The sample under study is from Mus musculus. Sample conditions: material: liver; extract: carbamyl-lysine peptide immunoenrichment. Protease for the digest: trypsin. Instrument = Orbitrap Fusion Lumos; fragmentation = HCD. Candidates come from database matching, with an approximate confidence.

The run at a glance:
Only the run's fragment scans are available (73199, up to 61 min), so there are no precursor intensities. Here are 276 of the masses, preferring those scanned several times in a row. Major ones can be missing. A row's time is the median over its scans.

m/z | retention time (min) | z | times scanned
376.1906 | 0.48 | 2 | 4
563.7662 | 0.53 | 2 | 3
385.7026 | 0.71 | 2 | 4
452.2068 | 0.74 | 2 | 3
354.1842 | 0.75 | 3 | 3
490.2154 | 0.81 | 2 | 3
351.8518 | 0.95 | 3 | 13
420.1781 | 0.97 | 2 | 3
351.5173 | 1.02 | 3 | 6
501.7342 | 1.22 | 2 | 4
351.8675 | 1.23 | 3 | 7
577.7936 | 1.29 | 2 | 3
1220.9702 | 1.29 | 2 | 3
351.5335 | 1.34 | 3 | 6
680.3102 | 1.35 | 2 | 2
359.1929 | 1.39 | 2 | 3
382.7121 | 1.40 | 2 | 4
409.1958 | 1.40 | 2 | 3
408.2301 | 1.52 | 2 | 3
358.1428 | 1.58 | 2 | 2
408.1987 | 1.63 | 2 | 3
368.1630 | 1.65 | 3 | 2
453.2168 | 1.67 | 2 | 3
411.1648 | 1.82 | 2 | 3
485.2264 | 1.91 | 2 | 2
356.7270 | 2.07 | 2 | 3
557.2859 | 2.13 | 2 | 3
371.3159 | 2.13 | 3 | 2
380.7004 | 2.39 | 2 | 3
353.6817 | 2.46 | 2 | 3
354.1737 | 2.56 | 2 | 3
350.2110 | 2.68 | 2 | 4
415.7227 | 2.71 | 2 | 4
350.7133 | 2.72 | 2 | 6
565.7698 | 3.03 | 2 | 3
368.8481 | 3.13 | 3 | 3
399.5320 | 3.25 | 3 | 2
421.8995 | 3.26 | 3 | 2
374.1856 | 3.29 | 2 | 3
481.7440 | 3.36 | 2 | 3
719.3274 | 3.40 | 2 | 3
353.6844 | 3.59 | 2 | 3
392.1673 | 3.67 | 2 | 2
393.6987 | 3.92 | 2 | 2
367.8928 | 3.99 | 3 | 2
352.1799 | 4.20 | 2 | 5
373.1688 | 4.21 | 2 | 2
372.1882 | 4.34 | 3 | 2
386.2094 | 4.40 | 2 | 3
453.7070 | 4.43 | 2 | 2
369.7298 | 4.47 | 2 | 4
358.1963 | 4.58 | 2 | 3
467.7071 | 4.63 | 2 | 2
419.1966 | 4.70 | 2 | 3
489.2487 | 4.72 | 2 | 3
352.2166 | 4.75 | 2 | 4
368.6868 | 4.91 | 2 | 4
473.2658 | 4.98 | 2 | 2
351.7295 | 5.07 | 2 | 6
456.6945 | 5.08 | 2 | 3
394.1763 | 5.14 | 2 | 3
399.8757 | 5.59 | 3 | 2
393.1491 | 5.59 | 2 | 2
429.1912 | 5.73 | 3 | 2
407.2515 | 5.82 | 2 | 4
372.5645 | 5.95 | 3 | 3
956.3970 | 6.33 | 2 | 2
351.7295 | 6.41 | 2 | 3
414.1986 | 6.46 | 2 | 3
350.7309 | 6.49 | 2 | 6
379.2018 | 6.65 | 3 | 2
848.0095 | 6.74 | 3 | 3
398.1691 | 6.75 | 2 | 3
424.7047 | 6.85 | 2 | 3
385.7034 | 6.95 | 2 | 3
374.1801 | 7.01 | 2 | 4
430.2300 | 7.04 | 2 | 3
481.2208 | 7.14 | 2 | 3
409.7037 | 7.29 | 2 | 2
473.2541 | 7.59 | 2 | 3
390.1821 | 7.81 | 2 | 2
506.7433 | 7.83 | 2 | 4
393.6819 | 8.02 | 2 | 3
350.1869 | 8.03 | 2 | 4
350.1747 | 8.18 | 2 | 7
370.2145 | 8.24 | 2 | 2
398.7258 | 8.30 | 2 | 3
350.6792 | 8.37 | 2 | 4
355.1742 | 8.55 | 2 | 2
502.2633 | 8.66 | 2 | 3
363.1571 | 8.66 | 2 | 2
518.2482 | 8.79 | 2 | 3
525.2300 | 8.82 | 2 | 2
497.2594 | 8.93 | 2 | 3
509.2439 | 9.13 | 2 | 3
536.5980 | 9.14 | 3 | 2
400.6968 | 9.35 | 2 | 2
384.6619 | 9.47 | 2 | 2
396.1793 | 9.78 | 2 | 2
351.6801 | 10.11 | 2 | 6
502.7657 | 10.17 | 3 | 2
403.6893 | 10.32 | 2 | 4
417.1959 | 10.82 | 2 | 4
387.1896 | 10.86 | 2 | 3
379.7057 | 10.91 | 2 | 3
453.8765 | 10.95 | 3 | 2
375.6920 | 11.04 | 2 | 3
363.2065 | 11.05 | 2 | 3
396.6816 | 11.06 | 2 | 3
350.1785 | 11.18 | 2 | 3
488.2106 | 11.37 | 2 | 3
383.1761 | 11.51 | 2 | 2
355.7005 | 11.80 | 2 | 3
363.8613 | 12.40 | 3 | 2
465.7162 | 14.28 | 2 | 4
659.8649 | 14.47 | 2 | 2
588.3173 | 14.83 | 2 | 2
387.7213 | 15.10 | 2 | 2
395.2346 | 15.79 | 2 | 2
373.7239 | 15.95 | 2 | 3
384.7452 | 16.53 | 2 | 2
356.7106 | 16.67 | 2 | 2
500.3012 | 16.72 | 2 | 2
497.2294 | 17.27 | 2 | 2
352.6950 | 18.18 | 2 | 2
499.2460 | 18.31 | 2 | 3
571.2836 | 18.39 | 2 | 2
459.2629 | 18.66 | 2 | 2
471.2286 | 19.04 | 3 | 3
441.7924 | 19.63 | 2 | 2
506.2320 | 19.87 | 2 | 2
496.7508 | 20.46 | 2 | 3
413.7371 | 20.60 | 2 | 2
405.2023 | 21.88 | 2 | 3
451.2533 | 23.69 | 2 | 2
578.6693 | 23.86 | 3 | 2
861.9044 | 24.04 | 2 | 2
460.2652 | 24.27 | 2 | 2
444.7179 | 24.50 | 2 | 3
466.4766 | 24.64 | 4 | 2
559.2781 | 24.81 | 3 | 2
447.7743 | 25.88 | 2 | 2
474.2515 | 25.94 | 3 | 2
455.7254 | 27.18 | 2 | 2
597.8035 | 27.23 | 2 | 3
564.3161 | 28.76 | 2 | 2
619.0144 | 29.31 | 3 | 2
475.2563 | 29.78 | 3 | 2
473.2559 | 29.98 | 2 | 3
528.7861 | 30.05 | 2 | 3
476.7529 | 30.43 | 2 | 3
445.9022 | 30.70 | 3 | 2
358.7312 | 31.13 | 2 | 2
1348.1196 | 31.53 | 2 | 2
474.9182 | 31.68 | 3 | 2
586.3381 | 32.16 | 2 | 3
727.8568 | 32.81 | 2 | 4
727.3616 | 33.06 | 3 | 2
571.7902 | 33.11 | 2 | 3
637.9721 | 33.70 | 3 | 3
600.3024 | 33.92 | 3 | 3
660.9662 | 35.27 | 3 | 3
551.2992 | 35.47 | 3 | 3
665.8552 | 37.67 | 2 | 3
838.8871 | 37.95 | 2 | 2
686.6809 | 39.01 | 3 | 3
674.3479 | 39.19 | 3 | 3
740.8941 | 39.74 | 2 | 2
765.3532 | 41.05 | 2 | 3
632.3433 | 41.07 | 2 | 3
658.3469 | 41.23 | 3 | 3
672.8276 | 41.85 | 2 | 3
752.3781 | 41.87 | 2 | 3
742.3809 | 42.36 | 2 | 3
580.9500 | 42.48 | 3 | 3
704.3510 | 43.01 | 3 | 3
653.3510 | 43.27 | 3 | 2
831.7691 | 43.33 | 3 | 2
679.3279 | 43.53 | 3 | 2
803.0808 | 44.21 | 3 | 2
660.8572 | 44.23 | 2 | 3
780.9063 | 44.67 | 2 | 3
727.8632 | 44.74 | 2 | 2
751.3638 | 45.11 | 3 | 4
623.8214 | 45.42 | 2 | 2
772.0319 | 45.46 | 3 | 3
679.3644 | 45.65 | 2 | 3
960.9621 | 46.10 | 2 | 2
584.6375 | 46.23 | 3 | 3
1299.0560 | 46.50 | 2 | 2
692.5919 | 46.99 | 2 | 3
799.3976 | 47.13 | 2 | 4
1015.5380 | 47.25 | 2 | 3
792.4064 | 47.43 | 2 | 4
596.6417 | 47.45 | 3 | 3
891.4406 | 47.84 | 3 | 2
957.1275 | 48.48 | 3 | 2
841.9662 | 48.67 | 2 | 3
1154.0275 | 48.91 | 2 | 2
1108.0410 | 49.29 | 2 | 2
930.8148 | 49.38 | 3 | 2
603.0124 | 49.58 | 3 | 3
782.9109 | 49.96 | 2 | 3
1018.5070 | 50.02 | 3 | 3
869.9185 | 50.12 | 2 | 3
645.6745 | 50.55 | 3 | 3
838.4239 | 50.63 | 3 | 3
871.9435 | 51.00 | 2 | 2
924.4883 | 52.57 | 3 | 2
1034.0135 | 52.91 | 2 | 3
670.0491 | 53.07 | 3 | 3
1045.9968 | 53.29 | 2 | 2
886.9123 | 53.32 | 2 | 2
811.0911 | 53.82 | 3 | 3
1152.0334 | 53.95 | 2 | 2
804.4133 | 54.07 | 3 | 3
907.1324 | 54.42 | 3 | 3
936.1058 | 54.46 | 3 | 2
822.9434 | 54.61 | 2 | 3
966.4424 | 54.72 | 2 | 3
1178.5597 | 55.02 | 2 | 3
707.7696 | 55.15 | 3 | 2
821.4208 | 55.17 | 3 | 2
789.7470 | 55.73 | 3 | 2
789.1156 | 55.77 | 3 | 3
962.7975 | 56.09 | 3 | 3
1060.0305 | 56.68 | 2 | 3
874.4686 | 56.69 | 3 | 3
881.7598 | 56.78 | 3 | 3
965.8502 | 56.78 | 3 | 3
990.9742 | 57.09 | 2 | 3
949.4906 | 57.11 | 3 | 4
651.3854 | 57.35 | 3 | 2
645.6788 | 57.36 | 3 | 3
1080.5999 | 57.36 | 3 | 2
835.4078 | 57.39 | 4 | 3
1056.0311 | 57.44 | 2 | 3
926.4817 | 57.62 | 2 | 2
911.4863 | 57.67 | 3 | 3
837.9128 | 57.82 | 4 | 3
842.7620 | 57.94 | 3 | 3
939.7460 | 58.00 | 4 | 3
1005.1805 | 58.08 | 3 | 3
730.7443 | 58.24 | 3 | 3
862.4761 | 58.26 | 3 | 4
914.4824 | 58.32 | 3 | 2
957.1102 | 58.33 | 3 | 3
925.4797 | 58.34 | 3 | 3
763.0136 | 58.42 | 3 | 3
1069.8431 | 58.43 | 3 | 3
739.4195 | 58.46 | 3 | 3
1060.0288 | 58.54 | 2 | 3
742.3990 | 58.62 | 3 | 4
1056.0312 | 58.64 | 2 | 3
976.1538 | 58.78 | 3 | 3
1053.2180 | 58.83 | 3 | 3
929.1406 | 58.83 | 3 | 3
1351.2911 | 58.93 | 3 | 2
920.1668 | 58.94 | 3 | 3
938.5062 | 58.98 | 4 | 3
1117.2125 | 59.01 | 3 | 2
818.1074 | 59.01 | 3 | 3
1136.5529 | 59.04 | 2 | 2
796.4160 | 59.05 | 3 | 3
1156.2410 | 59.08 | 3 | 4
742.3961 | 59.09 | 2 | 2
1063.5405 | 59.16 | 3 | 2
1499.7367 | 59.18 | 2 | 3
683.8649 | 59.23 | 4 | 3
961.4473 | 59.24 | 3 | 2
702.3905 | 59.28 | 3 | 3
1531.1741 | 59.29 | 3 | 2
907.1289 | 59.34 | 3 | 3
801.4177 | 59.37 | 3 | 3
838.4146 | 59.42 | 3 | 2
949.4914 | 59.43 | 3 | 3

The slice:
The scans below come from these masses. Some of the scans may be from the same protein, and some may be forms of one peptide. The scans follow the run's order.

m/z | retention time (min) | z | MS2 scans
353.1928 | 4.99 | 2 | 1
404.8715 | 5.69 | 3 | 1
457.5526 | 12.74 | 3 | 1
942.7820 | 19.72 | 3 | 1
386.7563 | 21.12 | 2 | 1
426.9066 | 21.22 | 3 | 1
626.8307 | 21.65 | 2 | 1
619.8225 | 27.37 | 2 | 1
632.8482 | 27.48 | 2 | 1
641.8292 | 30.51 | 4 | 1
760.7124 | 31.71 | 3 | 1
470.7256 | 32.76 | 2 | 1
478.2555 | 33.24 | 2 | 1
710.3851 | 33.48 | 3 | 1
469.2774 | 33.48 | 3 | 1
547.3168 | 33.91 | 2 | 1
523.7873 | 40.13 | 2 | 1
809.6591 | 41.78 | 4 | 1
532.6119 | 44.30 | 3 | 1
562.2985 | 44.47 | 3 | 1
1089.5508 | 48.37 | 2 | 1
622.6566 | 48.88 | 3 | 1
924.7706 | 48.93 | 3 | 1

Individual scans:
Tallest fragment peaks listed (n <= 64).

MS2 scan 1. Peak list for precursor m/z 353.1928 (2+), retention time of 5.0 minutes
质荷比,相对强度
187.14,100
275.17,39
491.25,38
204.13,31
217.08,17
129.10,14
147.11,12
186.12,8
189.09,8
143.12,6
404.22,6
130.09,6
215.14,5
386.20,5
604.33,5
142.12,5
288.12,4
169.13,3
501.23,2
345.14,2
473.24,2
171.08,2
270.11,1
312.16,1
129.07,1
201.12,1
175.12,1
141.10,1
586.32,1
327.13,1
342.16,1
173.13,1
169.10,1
Marked peaks: 147.11 y1 +K, 204.13 y2 +G, 275.17 y3 +A, 404.22 y4 +E, 491.25 y5 +S, 604.33 y6 +L, 215.14 b2 +TL, 129.10 y1-H2O, 130.09 y1-NH3, 186.12 y2-H2O, 386.20 y4-H2O, 473.24 y5-H2O, 586.32 y6-H2O, 187.14 a2, 129.07 int. AG, 173.13 int. LS-CO, 189.09 int. SE-CO, 201.12 int. LS, 217.08 int. SE, 270.11 int. SEA-H2O, 288.12 int. SEA, 345.14 int. SEAG
Best hit: TLSEAGK (almost certain, 99%)

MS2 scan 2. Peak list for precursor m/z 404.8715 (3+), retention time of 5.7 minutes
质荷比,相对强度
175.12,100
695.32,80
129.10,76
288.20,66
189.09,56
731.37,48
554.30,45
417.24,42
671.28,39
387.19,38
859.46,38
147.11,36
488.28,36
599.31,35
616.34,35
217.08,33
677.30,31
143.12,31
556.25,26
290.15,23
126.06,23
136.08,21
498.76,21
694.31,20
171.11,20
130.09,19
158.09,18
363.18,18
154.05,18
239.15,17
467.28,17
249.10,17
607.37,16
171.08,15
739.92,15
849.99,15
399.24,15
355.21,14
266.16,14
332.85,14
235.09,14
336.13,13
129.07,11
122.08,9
Marked peaks: 175.12 y1 +R, 288.20 y2 +I, 417.24 y3 +E, 488.28 y4 +A, 616.34 y5 +Q, 731.37 y6 +D, 859.46 y7 +K, 498.76 y8(2+) +H, 332.85 y8(3+), 217.08 b2 +SE, 158.09 y1-NH3, 399.24 y3-H2O, 599.31 y5-NH3, 336.13 b3-H2O, 189.09 a2, 266.16 int. HK
Best hit: SEHKDQAEIR (almost certain, 99%)

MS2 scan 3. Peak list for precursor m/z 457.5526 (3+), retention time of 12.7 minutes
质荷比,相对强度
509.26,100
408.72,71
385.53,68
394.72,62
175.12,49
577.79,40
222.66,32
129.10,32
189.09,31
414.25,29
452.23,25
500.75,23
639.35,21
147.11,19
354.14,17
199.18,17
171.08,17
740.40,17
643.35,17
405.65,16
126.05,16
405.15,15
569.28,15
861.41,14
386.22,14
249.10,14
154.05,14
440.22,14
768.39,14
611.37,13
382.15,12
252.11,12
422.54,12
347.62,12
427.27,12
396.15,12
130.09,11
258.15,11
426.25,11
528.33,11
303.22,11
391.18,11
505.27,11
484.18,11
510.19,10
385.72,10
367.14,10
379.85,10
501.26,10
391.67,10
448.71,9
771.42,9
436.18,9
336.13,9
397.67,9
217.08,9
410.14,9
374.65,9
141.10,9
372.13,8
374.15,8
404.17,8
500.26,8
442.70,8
Marked peaks: 175.12 y1 +R, 222.66 y3(2+) +IR, 394.72 y6(2+) +QSE, 452.23 y7(2+) +D, 509.26 y8(2+) +N, 577.79 y9(2+) +H, 385.53 y9(3+), 217.08 b2 +SE, 354.14 b3 +H, 427.27 y3-NH3, 643.35 y5-NH3, 771.42 y6-NH3, 385.72 y6-H2O(2+), 500.26 y8-H2O(2+), 500.75 y8-NH3(2+), 569.28 y9-NH3(2+), 336.13 b3-H2O, 347.62 b6-NH3(2+), 189.09 a2, 252.11 int. HN, 367.14 int. HND
Best hit: SEHNDQSEIRR (almost certain, 99%)

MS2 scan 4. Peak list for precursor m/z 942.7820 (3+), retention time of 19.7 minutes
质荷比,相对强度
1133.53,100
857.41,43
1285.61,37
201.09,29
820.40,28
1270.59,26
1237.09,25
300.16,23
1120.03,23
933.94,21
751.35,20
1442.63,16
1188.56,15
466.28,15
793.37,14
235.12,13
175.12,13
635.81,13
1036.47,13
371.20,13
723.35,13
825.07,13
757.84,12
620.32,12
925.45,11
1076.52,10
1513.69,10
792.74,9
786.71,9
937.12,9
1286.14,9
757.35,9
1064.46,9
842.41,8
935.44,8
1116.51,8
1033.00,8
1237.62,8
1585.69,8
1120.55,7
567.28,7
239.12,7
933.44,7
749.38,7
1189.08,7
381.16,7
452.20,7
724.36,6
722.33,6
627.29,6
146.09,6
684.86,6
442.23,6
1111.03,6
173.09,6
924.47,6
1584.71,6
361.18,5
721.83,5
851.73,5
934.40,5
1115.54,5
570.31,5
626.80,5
Marked peaks: 175.12 y1 +R, 466.28 y4 +PPP, 684.86 y12(2+), 749.38 y13(2+) +E, 925.45 y16(2+) +QHS, 1033.00 y18(2+) +SQ, 1076.52 y19(2+) +S, 1120.03 y20(2+) +S, 1188.56 y21(2+) +H, 1237.09 y22(2+) +P, 825.07 y22(3+), 1285.61 y23(2+) +P, 857.41 y23(3+), 1111.03 y20-H2O(2+), 239.12 b2-H2O, 937.12 prec-NH3(3+)
Best hit: QQPPHSSSQQHSETQGPEFSRPPPR (highly likely, 90%)

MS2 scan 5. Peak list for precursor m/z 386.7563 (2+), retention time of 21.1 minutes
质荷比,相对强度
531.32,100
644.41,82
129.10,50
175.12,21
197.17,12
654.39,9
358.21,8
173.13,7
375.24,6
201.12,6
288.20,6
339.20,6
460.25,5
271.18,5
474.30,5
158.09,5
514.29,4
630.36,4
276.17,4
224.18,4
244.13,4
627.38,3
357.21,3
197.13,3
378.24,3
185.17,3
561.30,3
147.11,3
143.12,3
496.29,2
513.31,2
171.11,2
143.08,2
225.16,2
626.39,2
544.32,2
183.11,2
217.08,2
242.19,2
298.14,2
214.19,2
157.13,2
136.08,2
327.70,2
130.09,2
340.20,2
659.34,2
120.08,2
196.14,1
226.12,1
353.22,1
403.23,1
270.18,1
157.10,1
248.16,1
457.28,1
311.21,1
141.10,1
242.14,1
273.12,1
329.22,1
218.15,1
Marked peaks: 175.12 y1 +R, 288.20 y2 +I, 375.24 y3 +S, 474.30 y4 +V, 531.32 y5 +G, 644.41 y6 +L, 242.19 b2 +KL, 158.09 y1-NH3, 271.18 y2-NH3, 358.21 y3-NH3, 457.28 y4-NH3, 626.39 y6-H2O, 627.38 y6-NH3, 224.18 b2-H2O, 225.16 b2-NH3, 214.19 a2, 378.24 prec-NH3(2+), 143.12 int. LG-CO, 171.11 int. LG, 173.13 int. SI-CO, 183.11 int. SI-H2O, 201.12 int. SI, 226.12 int. GVS-H2O, 244.13 int. GVS, 270.18 int. LGV, 357.21 int. LGVS
Best hit: KLGVSIR (almost certain, 99%)

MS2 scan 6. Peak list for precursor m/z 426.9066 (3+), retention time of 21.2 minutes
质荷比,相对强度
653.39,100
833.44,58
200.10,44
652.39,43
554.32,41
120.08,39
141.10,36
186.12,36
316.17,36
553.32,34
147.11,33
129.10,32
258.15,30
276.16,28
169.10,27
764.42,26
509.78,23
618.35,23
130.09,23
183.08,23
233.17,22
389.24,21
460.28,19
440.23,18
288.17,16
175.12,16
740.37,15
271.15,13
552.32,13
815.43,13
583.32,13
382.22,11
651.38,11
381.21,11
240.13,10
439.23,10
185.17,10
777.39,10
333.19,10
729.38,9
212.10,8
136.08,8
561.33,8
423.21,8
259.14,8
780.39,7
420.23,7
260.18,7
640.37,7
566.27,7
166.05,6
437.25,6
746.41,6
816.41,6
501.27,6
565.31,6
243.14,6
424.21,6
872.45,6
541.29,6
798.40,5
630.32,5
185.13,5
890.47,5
Marked peaks: 147.11 y1 +K, 276.16 y2 +E, 389.24 y3 +L, 460.28 y4 +A, 561.33 y5 +T, 618.35 y6 +G, 746.41 y7 +Q, 833.44 y8 +S, 509.78 y9(2+) +K[Carbamidomethyl], 583.32 y10(2+) +F, 890.47 b8, 129.10 y1-H2O, 130.09 y1-NH3, 258.15 y2-H2O, 729.38 y7-NH3, 815.43 y8-H2O, 816.41 y8-NH3, 501.27 y9-NH3(2+), 233.17 a2, 420.23 int. FK[Carbamidomethyl]S, 120.08 immonium F
Best hit: IFK[Carbamidomethyl]SQGTALEK (highly likely, 90%)

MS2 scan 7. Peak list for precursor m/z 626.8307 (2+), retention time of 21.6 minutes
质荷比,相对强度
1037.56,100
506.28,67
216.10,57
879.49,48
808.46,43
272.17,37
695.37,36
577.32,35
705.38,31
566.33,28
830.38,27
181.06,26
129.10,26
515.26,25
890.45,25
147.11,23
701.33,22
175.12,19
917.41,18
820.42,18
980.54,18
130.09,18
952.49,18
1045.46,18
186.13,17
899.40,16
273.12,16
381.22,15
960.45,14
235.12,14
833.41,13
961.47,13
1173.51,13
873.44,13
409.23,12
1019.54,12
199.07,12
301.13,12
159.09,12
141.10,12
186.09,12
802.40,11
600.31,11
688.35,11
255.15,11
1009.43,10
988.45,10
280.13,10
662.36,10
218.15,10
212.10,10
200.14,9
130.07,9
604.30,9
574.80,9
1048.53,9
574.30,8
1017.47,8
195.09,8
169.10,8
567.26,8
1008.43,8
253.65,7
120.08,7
Marked peaks: 147.11 y1 +K, 218.15 y2 +A, 381.22 y3 +Y, 566.33 y4 +K[Carbamidomethyl], 695.37 y5 +E, 808.46 y6 +L, 879.49 y7 +A, 980.54 y8 +T, 1037.56 y9 +G, 216.10 b2 +SQ, 273.12 b3 +G, 129.10 y1-H2O, 130.09 y1-NH3, 200.14 y2-H2O, 1019.54 y9-H2O, 574.30 y10-H2O(2+), 574.80 y10-NH3(2+), 199.07 b2-NH3
Best hit: SQGTALEK[Carbamidomethyl]YAK (more likely than not, 75%); alternatively something unlisted (less likely, 25%)

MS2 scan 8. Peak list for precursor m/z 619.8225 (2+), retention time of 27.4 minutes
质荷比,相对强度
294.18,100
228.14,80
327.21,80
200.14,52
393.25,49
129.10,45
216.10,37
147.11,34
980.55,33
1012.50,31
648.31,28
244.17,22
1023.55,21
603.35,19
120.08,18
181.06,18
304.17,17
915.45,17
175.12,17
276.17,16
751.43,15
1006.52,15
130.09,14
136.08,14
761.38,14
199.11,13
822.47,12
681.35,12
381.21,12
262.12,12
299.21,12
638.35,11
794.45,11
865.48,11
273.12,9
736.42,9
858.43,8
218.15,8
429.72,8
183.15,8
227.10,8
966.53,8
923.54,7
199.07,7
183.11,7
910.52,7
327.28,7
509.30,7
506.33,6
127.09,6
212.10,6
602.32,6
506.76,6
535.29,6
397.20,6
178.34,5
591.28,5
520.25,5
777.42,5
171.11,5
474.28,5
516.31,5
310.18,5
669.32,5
Marked peaks: 147.11 y1 +K, 218.15 y2 +A, 381.21 y3 +Y, 681.35 y5 +EK[Carbamyl], 794.45 y6 +L, 865.48 y7 +A, 966.53 y8 +T, 1023.55 y9 +G, 216.10 b2 +SQ, 273.12 b3 +G, 858.43 b8, 429.72 b8(2+), 129.10 y1-H2O, 130.09 y1-NH3, 200.14 y2-H2O, 535.29 y4-NH3, 777.42 y6-NH3, 1006.52 y9-NH3, 199.07 b2-NH3, 669.32 b7-H2O, 136.08 immonium Y
Best hit: SQGTALEK[Carbamyl]YAK (more likely than not, 65%); alternatively something unlisted (less likely, 35%)

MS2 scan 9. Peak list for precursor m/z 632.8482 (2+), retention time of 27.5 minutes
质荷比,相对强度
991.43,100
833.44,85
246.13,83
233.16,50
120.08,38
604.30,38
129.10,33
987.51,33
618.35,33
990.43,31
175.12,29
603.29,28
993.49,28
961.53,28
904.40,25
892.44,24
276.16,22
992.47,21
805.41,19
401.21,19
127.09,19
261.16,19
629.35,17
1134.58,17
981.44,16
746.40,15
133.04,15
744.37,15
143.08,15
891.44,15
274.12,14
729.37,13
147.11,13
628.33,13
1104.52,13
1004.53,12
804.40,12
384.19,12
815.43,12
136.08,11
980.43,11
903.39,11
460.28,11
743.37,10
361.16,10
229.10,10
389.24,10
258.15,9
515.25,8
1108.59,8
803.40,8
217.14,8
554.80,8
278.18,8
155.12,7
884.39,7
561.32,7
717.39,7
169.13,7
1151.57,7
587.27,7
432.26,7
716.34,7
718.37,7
Relative to scan 6, this peptide measures about 14.02 Da lighter. Shared peaks include scan 6's y1, y3, y4, y5, y6, y7 and y8.
Marked peaks: 147.11 y1 +K, 389.24 y3 +LE, 460.28 y4 +A, 561.32 y5 +T, 618.35 y6 +G, 746.40 y7 +Q, 833.44 y8 +S, 1004.53 y9 +K[Carbamyl], 261.16 b2 +IF, 432.26 b3 +K[Carbamyl], 805.41 b7, 129.10 y1-H2O, 258.15 y2-H2O, 729.37 y7-NH3, 815.43 y8-H2O, 987.51 y9-NH3, 1134.58 y10-NH3, 629.35 b5-H2O, 233.16 a2, 120.08 immonium F
Best hit: IFK[Carbamyl]SQGTALEK (highly likely, 85%); alternatively something unlisted (less likely, 15%)

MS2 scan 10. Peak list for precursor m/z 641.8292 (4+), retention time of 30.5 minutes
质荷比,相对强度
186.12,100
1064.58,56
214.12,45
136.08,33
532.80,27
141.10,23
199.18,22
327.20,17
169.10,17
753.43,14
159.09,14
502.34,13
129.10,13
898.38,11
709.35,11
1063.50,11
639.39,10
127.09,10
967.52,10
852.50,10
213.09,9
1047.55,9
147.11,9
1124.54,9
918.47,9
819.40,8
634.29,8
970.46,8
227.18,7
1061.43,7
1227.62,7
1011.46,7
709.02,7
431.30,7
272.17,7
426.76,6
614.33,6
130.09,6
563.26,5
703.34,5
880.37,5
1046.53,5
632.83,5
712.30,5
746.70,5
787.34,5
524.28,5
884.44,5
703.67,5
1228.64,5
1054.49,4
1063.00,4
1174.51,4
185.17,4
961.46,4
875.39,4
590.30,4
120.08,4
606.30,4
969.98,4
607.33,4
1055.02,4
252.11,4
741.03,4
Marked peaks: 147.11 y1 +K, 431.30 y3 +K[Carbamidomethyl]V, 502.34 y4 +A, 639.39 y5 +H, 753.43 y6 +N, 852.50 y7 +V, 426.76 y7(2+), 967.52 y8 +D, 1064.58 y9 +P, 532.80 y9(2+), 614.33 y10(2+) +Y, 884.44 y15(2+), 969.98 y17(2+) +GN, 1063.00 y18(2+) +W, 709.02 y18(3+), 746.70 y19(3+) +I, 214.12 b2 +NV, 327.20 b3 +I, 129.10 y1-H2O, 130.09 y1-NH3, 1047.55 y9-NH3, 524.28 y9-NH3(2+), 961.46 y17-NH3(2+), 1054.49 y18-NH3(2+), 186.12 a2, 199.18 int. II-CO, 213.09 int. PD, 227.18 int. II, 252.11 int. NH, 634.29 int. PDVNHA, 136.08 immonium Y, 159.09 immonium W, 709.35 y18(3+) isotope, 1063.50 y18(2+) isotope
Best hit: NVIIWGNHSSTQYPDVNHAK[Carbamidomethyl]VK (more likely than not, 75%); alternatively something unlisted (less likely, 25%)

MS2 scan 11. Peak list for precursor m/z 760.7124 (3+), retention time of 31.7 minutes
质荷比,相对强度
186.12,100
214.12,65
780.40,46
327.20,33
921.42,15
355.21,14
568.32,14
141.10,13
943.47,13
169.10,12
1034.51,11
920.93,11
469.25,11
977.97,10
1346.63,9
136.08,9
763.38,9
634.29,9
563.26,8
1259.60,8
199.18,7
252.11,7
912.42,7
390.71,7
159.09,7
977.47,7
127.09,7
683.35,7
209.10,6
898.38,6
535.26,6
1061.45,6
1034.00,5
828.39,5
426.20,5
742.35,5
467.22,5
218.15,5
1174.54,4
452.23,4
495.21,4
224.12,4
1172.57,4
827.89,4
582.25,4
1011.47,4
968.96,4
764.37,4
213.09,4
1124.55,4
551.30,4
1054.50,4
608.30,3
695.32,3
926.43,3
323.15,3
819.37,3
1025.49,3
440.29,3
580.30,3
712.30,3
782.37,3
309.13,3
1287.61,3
Marked peaks: 218.15 y2 +AK, 355.21 y3 +H, 469.25 y4 +N, 568.32 y5 +V, 683.35 y6 +D, 780.40 y7 +P, 390.71 y7(2+), 943.47 y8 +Y, 1172.57 y10 +TQ, 1259.60 y11 +S, 1346.63 y12 +S, 742.35 y13(2+) +H, 827.89 y15(2+) +GN, 920.93 y16(2+) +W, 977.47 y17(2+) +I, 1034.00 y18(2+) +I, 214.12 b2 +NV, 327.20 b3 +I, 440.29 b4 +I, 452.23 y4-NH3, 551.30 y5-NH3, 763.38 y7-NH3, 926.43 y8-NH3, 1054.50 y9-NH3, 819.37 y15-NH3(2+), 912.42 y16-NH3(2+), 968.96 y17-NH3(2+), 1025.49 y18-NH3(2+), 186.12 a2, 209.10 int. HA, 213.09 int. PD, 224.12 int. NH-CO, 252.11 int. NH, 309.13 int. GNH, 323.15 int. NHA, 426.20 int. PDVN, 495.21 int. WGNH, 563.26 int. PDVNH, 634.29 int. PDVNHA, 136.08 immonium Y, 159.09 immonium W, 828.39 y15(2+) isotope, 921.42 y16(2+) isotope, 977.97 y17(2+) isotope, 1034.51 y18(2+) isotope
Best hit: NVIIWGNHSSTQYPDVNHAK (almost certain, 99%)

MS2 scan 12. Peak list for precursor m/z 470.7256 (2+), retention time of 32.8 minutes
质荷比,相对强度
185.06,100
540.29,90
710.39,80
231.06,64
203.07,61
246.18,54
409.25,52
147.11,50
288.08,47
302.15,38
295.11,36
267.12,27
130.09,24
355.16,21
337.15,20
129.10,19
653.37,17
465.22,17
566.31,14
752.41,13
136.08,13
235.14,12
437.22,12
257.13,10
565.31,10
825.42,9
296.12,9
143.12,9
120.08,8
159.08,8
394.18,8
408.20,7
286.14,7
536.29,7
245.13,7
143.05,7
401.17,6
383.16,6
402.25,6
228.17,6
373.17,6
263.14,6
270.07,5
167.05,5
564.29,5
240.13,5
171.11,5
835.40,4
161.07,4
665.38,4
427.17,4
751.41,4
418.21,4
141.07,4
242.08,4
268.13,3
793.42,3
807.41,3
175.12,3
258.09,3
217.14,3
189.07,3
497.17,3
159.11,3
Marked peaks: 147.11 y1 +K, 246.18 y2 +V, 409.25 y3 +Y, 540.29 y4 +M, 653.37 y5 +L, 710.39 y6 +G, 825.42 y7 +D, 231.06 b2 +DD, 288.08 b3 +G, 401.17 b4 +L, 129.10 y1-H2O, 130.09 y1-NH3, 228.17 y2-H2O, 807.41 y7-H2O, 270.07 b3-H2O, 383.16 b4-H2O, 203.07 a2, 373.17 a4, 143.12 int. GL-CO, 171.11 int. GL, 217.14 int. LM-CO, 235.14 int. YV-CO, 245.13 int. LM, 263.14 int. YV, 267.12 int. MY-CO, 286.14 int. DGL, 295.11 int. MY, 302.15 int. GLM, 394.18 int. MYV, 408.20 int. LMY, 465.22 int. GLMY, 136.08 immonium Y
Best hit: DDGLMYVK (almost certain, 99%)

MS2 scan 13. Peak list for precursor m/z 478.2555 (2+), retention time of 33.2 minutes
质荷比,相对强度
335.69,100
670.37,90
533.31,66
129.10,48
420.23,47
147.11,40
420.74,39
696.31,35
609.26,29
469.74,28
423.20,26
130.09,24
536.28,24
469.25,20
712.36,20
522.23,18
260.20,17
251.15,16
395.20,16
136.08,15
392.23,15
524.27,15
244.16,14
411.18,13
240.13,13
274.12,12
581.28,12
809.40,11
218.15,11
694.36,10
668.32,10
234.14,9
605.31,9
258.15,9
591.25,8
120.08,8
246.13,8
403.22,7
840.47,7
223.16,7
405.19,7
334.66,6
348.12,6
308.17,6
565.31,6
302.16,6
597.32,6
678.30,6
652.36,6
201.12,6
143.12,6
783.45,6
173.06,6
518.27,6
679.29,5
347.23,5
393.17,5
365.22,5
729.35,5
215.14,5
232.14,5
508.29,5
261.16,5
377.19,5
Marked peaks: 147.11 y1 +K, 260.20 y2 +L, 420.23 y3 +C[Carbamidomethyl], 533.31 y4 +L, 670.37 y5 +H, 335.69 y5(2+), 783.45 y6 +I, 392.23 y6(2+), 173.06 b1 +[Carbamyl]-E, 423.20 b3 +IH, 536.28 b4 +L, 696.31 b5 +C[Carbamidomethyl], 809.40 b6 +L, 129.10 y1-H2O, 130.09 y1-NH3, 518.27 b4-H2O, 678.30 b5-H2O, 258.15 a2, 395.20 a3, 508.29 a4, 668.32 a5, 469.25 prec-H2O(2+), 469.74 prec-NH3(2+), 223.16 int. IH-CO, 246.13 int. LC[Carbamidomethyl]-CO, 251.15 int. IH, 274.12 int. LC[Carbamidomethyl], 411.18 int. HLC[Carbamidomethyl], 524.27 int. IHLC[Carbamidomethyl]
Best hit: [Carbamyl]-EIHLC[Carbamidomethyl]LK (more likely than not, 75%); alternatively something unlisted (less likely, 25%)

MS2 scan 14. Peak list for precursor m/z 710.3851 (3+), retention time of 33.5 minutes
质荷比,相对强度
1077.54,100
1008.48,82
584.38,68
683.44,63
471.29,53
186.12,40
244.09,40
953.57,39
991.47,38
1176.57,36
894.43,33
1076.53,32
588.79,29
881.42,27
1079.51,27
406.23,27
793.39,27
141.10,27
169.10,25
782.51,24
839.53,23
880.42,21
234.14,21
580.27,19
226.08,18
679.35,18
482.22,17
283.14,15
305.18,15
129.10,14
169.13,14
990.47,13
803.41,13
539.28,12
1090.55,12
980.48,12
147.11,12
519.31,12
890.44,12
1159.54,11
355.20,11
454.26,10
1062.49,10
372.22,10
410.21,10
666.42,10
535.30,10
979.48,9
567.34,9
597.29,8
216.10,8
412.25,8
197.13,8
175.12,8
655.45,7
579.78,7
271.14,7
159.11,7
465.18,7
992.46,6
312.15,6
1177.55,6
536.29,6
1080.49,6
Marked peaks: 147.11 y1 +K, 234.14 y2 +S, 305.18 y3 +A, 406.23 y4 +T, 519.31 y5 +L, 679.35 y6 +C[Carbamidomethyl], 793.39 y7 +N, 894.43 y8 +T, 1008.48 y9 +N, 1079.51 y10 +A, 1176.57 y11 +P, 588.79 y11(2+), 372.22 b3 +SVK[Carbamidomethyl], 471.29 b4 +V, 584.38 b5 +I, 683.44 b6 +V, 782.51 b7 +V, 839.53 b8 +G, 953.57 b9 +N, 129.10 y1-H2O, 990.47 y9-H2O, 1062.49 y10-NH3, 1159.54 y11-NH3, 579.78 y11-H2O(2+), 580.27 y11-NH3(2+), 169.10 b2-H2O, 355.20 b3-NH3, 454.26 b4-NH3, 567.34 b5-NH3, 666.42 b6-NH3, 159.11 a2, 655.45 a6, 216.10 int. NT, 271.14 int. VGN, 283.14 int. NPA
Best hit: SVK[Carbamidomethyl]VIVVGNPANTNC[Carbamidomethyl]LTASK (about even, 45%); alternatively [Carbamidomethyl]-SVKVIVVGNPANTNC[Carbamidomethyl]LTASK (less likely, 30%); alternatively something unlisted (less likely, 25%)
The fragments leave the site open.

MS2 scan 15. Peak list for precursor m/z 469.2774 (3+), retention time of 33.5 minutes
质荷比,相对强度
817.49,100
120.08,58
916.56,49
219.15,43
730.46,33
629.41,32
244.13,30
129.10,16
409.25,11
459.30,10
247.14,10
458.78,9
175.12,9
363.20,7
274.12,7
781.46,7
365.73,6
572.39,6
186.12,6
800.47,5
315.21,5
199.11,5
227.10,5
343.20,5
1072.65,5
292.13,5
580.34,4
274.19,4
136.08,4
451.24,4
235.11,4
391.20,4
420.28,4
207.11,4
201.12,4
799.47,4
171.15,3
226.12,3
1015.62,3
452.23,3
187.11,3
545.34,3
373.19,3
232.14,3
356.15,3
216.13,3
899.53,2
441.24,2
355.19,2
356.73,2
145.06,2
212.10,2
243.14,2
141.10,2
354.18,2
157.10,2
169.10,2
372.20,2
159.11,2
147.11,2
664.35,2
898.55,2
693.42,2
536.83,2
Marked peaks: 175.12 y1 +R, 274.19 y2 +V, 459.30 y3 +K[Carbamidomethyl], 572.39 y4 +L, 629.41 y5 +G, 315.21 y5(2+), 730.46 y6 +T, 365.73 y6(2+), 817.49 y7 +S, 409.25 y7(2+), 916.56 y8 +V, 458.78 y8(2+), 1015.62 y9 +V, 1072.65 y10 +G, 536.83 y10(2+), 580.34 y11(2+) +S, 247.14 b2 +VF, 356.73 y6-H2O(2+), 799.47 y7-H2O, 800.47 y7-NH3, 898.55 y8-H2O, 899.53 y8-NH3, 373.19 b4-H2O, 219.15 a2, 129.10 int. GV-CO, 145.06 int. SG, 157.10 int. GV, 159.11 int. VS-CO, 169.10 int. VS-H2O, 187.11 int. VS, 207.11 int. FS-CO, 226.12 int. SGV-H2O, 235.11 int. FS, 244.13 int. SGV, 274.12 int. FSG-H2O, 292.13 int. FSG, 343.20 int. SGVV, 120.08 immonium F
Best hit: VFSGVVSTGLK[Carbamidomethyl]VR (highly likely, 90%)

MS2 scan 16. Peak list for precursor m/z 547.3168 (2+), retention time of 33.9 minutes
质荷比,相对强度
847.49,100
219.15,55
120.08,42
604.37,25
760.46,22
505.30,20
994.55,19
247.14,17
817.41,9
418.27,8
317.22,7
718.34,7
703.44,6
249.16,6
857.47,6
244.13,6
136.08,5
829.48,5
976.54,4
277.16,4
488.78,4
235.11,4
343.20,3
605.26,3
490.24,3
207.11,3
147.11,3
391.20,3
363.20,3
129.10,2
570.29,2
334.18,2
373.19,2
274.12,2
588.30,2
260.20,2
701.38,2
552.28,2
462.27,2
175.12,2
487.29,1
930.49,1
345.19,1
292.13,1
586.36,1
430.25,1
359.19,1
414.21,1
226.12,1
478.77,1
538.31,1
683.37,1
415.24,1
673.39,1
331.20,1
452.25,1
Against scan 15, the neutral mass is about 312.19 Da lighter. Shared peaks include scan 15's b2. Shifted by that mass: scan 15's y3 to 147.11 (y1 here), y4 to 260.20 (y2 here), y5 to 317.22 (y3 here), y6 to 418.27 (y4 here), y7 to 505.30 (y5 here).
Marked peaks: 147.11 y1 +K, 260.20 y2 +L, 317.22 y3 +G, 418.27 y4 +T, 505.30 y5 +S, 604.37 y6 +V, 703.44 y7 +V, 760.46 y8 +G, 847.49 y9 +S, 994.55 y10 +F, 247.14 b2 +VF, 334.18 b3 +S, 391.20 b4 +G, 129.10 y1-H2O, 487.29 y5-H2O, 586.36 y6-H2O, 829.48 y9-H2O, 415.24 y9-H2O(2+), 976.54 y10-H2O, 488.78 y10-H2O(2+), 373.19 b4-H2O, 219.15 a2, 363.20 a4, 538.31 prec-H2O(2+), 207.11 int. FS-CO, 226.12 int. SGV-H2O, 235.11 int. FS, 244.13 int. SGV, 274.12 int. FSG-H2O, 292.13 int. FSG, 343.20 int. SGVV, 359.19 int. STGL, 120.08 immonium F
Best hit: VFSGVVSTGLK (almost certain, 99%)

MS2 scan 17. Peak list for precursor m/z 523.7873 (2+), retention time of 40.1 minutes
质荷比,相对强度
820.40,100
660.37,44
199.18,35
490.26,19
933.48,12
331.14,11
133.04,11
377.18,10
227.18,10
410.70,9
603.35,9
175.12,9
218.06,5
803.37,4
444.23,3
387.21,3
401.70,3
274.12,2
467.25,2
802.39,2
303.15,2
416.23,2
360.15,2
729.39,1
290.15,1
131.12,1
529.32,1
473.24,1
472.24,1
Marked peaks: 175.12 y1 +R, 290.15 y2 +D, 377.18 y3 +S, 490.26 y4 +L, 603.35 y5 +L, 660.37 y6 +G, 820.40 y7 +C[Carbamidomethyl], 410.70 y7(2+), 933.48 y8 +L, 467.25 y8(2+), 227.18 b2 +LL, 387.21 b3 +C[Carbamidomethyl], 444.23 b4 +G, 360.15 y3-NH3, 473.24 y4-NH3, 802.39 y7-H2O, 803.37 y7-NH3, 401.70 y7-H2O(2+), 199.18 a2, 416.23 a4, 218.06 int. C[Carbamidomethyl]G, 274.12 int. LC[Carbamidomethyl], 331.14 int. LC[Carbamidomethyl]G, 133.04 immonium C(cam)
Best hit: LLC[Carbamidomethyl]GLLSDR (almost certain, 99%)

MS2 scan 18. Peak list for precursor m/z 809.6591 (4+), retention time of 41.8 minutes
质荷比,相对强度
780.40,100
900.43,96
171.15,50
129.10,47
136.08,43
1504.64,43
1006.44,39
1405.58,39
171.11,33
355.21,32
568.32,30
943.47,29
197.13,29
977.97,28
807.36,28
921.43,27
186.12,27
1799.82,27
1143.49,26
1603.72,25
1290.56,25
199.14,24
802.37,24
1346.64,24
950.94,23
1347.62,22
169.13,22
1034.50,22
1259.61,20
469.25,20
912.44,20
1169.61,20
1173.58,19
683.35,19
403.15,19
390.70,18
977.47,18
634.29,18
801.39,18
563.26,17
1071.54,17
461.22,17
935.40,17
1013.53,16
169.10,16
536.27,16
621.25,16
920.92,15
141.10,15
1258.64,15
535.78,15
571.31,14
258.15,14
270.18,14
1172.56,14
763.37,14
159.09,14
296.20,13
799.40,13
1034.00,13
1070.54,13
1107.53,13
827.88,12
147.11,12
Against scan 11, the neutral mass is about 955.49 Da heavier. The peaks in common include that scan's y8, y10, y11, y12, y15(2+), y16(2+), y17(2+) and y18(2+). Moved by the same mass: scan 11's b2 to 1169.61 (b11 here).
Marked peaks: 147.11 y1 +K, 355.21 y3 +HA, 469.25 y4 +N, 568.32 y5 +V, 683.35 y6 +D, 780.40 y7 +P, 390.70 y7(2+), 943.47 y8 +Y, 1071.54 y9 +Q, 536.27 y9(2+), 1172.56 y10 +T, 1259.61 y11 +S, 1346.64 y12 +S, 827.88 y15(2+) +GNH, 920.92 y16(2+) +W, 977.47 y17(2+) +I, 1034.00 y18(2+) +I, 171.11 b2 +LG, 270.18 b3 +V, 1070.54 b10, 535.78 b10(2+), 1169.61 b11 +V, 129.10 y1-H2O, 763.37 y7-NH3, 403.15 int. TADD, 634.29 int. PDVNHA, 136.08 immonium Y, 159.09 immonium W, 977.97 y17(2+) isotope, 1034.50 y18(2+) isotope
Best hit: LGVTADDVK[Carbamidomethyl]NVIIWGNHSSTQYPDVNHAK (more likely than not, 65%); alternatively something unlisted (less likely, 35%)

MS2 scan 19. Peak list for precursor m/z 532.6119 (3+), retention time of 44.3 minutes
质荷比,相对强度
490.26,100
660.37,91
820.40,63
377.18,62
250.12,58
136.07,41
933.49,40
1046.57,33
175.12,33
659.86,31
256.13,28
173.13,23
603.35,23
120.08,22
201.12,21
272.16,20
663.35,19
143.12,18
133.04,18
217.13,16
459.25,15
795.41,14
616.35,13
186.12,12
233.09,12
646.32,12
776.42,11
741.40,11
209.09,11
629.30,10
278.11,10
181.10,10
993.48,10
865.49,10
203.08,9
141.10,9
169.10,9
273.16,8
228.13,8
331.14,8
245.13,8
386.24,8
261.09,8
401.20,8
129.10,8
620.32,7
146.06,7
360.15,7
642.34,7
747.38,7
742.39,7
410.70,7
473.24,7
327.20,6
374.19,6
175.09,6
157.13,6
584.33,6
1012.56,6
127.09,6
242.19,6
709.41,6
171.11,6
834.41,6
Relative to scan 17, this peptide measures about 549.25 Da heavier. Shared peaks include scan 17's y1, y3, y4, y5, y6, y7, y7(2+) and y8. Moved by the same mass: scan 17's b2 to 776.42 (b6 here), b4 to 993.48 (b8 here).
Marked peaks: 175.12 y1 +R, 377.18 y3 +SD, 490.26 y4 +L, 603.35 y5 +L, 660.37 y6 +G, 820.40 y7 +C[Carbamidomethyl], 410.70 y7(2+), 933.49 y8 +L, 1046.57 y9 +L, 616.35 y10(2+) +K[Carbamidomethyl], 659.86 y11(2+) +S, 741.40 y12(2+) +Y, 278.11 b2 +NY, 663.35 b5 +SK[Carbamidomethyl]L, 776.42 b6 +L, 993.48 b8 +C[Carbamidomethyl]G, 360.15 y3-NH3, 473.24 y4-NH3, 261.09 b2-NH3, 646.32 b5-NH3, 250.12 a2, 143.12 int. GL-CO, 171.11 int. GL, 173.13 int. LS-CO, 201.12 int. LS, 273.16 int. SK[Carbamidomethyl], 331.14 int. LC[Carbamidomethyl]G, 386.24 int. SK[Carbamidomethyl]L, 133.04 immonium C(cam), 136.07 immonium Y
Best hit: NYSK[Carbamidomethyl]LLC[Carbamidomethyl]GLLSDR (highly likely, 90%)

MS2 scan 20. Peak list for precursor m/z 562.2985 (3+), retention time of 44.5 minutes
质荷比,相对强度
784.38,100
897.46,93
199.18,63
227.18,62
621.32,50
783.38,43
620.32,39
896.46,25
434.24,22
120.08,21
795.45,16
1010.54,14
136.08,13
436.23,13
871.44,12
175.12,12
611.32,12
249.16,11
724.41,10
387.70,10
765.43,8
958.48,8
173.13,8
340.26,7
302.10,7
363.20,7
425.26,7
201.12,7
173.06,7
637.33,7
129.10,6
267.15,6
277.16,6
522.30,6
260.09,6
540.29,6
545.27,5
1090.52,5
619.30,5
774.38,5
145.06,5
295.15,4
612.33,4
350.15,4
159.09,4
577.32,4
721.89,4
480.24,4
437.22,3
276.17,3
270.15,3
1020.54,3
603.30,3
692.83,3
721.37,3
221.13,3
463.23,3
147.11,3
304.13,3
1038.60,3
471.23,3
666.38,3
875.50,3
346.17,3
Marked peaks: 175.12 y1 +R, 425.26 y3 +HI, 540.29 y4 +D, 611.32 y5 +A, 724.41 y6 +I, 795.45 y7 +A, 201.12 b2 +LS, 270.15 b3-H2O, 173.13 a2
Best hit: LSSAMSAAK[Carbamyl]AIADHIR (less likely, 35%); alternatively something unlisted (more likely than not, 65%)

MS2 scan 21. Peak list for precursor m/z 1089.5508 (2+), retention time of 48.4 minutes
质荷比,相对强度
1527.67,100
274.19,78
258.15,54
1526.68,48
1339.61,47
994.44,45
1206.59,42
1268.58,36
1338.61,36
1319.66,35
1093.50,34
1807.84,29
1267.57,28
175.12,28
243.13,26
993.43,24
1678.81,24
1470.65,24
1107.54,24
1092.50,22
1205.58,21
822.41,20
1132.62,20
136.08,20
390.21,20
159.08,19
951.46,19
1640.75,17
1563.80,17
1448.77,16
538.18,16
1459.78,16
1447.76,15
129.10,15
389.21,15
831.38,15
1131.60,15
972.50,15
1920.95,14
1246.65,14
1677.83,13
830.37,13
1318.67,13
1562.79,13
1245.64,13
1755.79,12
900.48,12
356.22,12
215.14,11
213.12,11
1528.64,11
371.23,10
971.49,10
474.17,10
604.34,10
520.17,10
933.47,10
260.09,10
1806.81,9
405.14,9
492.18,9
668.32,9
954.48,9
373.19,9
Marked peaks: 1093.50 y8, 1206.59 y9 +I, 1448.77 y11 +KN, 1678.81 y13 +ET, 1807.84 y14 +E, 1920.95 y15 +L, 258.15 b2 +KE, 371.23 b3 +L, 972.50 b8, 129.10 y1-H2O, 954.48 b8-H2O, 136.08 immonium Y
Best hit: KELEETKNIHC[Carbamidomethyl]IYEIMK (highly likely, 90%)

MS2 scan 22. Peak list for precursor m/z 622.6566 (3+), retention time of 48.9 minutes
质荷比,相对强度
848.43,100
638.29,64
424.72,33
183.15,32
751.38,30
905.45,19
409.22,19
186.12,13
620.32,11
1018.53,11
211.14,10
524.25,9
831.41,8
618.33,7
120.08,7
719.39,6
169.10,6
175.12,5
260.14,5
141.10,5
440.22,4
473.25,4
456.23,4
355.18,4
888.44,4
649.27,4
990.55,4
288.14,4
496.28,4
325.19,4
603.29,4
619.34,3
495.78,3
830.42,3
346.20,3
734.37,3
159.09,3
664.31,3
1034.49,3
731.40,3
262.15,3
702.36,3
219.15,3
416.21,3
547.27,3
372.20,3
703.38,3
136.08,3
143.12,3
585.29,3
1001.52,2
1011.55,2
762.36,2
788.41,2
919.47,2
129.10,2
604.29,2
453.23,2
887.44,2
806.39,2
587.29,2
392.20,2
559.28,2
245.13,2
Marked peaks: 175.12 y1 +R, 262.15 y2 +S, 409.22 y3 +F, 524.25 y4 +D, 638.29 y5 +N, 751.38 y6 +I, 288.14 b2 +TW, 473.25 b3 +K[Carbamidomethyl], 620.32 b4 +F, 719.39 b5 +V, 848.43 b6 +E, 424.72 b6(2+), 905.45 b7 +G, 453.23 b7(2+), 1018.53 b8 +L, 245.13 y2-NH3, 392.20 y3-NH3, 456.23 b3-NH3, 603.29 b4-NH3, 702.36 b5-NH3, 830.42 b6-H2O, 831.41 b6-NH3, 416.21 b6-NH3(2+), 887.44 b7-H2O, 888.44 b7-NH3, 1001.52 b8-NH3, 260.14 a2, 990.55 a8, 183.15 int. LP-CO, 211.14 int. LP, 325.19 int. PIN, 372.20 int. WK[Carbamidomethyl], 587.29 int. PINDF, 120.08 immonium F, 159.09 immonium W
Best hit: TWK[Carbamidomethyl]FVEGLPINDFSR (highly likely, 85%); alternatively [Carbamidomethyl]-TWKFVEGLPINDFSR (less likely, 5%)
The fragments leave the site open.

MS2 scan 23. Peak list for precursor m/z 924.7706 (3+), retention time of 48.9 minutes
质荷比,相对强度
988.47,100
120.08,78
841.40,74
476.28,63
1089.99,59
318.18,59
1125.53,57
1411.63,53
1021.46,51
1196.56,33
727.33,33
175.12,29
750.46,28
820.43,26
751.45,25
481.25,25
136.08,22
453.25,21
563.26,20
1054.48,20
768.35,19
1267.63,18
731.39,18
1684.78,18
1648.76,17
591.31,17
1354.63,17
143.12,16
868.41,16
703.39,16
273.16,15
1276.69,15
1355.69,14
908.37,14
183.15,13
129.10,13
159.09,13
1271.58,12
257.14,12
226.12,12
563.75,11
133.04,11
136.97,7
Marked peaks: 175.12 y1 +R, 476.28 y4 +TLS, 591.31 y5 +D, 841.40 y7 +SY, 988.47 y8 +F, 1125.53 y9 +H, 563.26 y9(2+), 1196.56 y10 +A, 1267.63 y11 +A, 1354.63 y12 +S, 1684.78 y15 +C[Carbamidomethyl]LG, 1021.46 y19(2+), 1089.99 y20(2+) +H, 318.18 b3 +GLF, 481.25 b4 +Y, 731.39 b6 +IH, 143.12 a2, 453.25 a4, 703.39 a6, 120.08 immonium F, 133.04 immonium C(cam), 136.08 immonium Y, 159.09 immonium W
Best hit: GLFYIHGGGWC[Carbamidomethyl]LGSAAHFSYDTLSR (almost certain, 99%)

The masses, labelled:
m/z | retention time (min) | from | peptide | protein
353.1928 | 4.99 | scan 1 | TLSEAGK | Pls3
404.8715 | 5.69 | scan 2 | SEHKDQAEIR | a variant or close relative of Ifit3
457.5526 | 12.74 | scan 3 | SEHNDQSEIRR | Ifit3
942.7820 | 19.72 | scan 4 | QQPPHSSSQQHSETQGPEFSRPPPR | Coq9
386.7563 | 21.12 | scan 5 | KLGVSIR | Nherf1
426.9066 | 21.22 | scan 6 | IFK[Carbamidomethyl]SQGTALEK | Mdh1
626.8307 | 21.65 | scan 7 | SQGTALEK[Carbamidomethyl]YAK (uncertain) | Mdh1, if the peptide is right
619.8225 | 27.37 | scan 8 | SQGTALEK[Carbamyl]YAK (uncertain) | Mdh1, if the peptide is right
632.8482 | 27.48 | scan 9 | IFK[Carbamyl]SQGTALEK | Mdh1
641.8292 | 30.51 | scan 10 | NVIIWGNHSSTQYPDVNHAK[Carbamidomethyl]VK (uncertain) | Mdh1, if the peptide is right
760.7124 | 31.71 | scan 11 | NVIIWGNHSSTQYPDVNHAK | Mdh1
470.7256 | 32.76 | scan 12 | DDGLMYVK | Aadac
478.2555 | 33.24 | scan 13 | [Carbamyl]-EIHLC[Carbamidomethyl]LK (uncertain) | -
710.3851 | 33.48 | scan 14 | SVK[Carbamidomethyl]VIVVGNPANTNC[Carbamidomethyl]LTASK (only a guess) | Mdh1, if the peptide is right
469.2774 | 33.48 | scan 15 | VFSGVVSTGLK[Carbamidomethyl]VR | Eef2
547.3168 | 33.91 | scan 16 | VFSGVVSTGLK | Eef2
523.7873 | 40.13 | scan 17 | LLC[Carbamidomethyl]GLLSDR | Mif
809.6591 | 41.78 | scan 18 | LGVTADDVK[Carbamidomethyl]NVIIWGNHSSTQYPDVNHAK (uncertain) | Mdh1, if the peptide is right
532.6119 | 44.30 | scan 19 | NYSK[Carbamidomethyl]LLC[Carbamidomethyl]GLLSDR | Mif
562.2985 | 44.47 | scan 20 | LSSAMSAAK[Carbamyl]AIADHIR (only a guess) | Mdh1, if the peptide is right
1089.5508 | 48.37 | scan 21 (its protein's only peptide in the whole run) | KELEETKNIHC[Carbamidomethyl]IYEIMK | Predicted gene 45861 (A0A1B0GRY3) (rests on one peptide)
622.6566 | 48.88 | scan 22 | TWK[Carbamidomethyl]FVEGLPINDFSR (site uncertain) | Mdh1
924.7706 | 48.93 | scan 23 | GLFYIHGGGWC[Carbamidomethyl]LGSAAHFSYDTLSR | Aadac

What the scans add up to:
- Scans 2 and 3: 2 peptides of Interferon-induced protein with tetratricopeptide repeats 3 (Ifit3, Q64345) or of its close relatives.
- Scans 6, 9, 11 and 22: 3 peptides of Malate dehydrogenase, cytoplasmic (Mdh1, P14152). These scans cover residues 108-118, 180-199 and 296-310 of its 334 residues. Scans 7, 8, 10, 14, 18 and 20 may belong here too.
- Scans 12 and 23: 2 peptides of Arylacetamide deacetylase (Aadac, Q99PG0). These scans cover residues 105-129 and 346-353 of its 398 residues.
- Scans 15 and 16: 2 peptides of Elongation factor 2 (Eef2, P58252). These scans cover residues 416-428 of its 858 residues.
- Scans 17 and 19: 2 peptides of Macrophage migration inhibitory factor (Mif, P34884). These scans cover residues 75-87 of its 115 residues.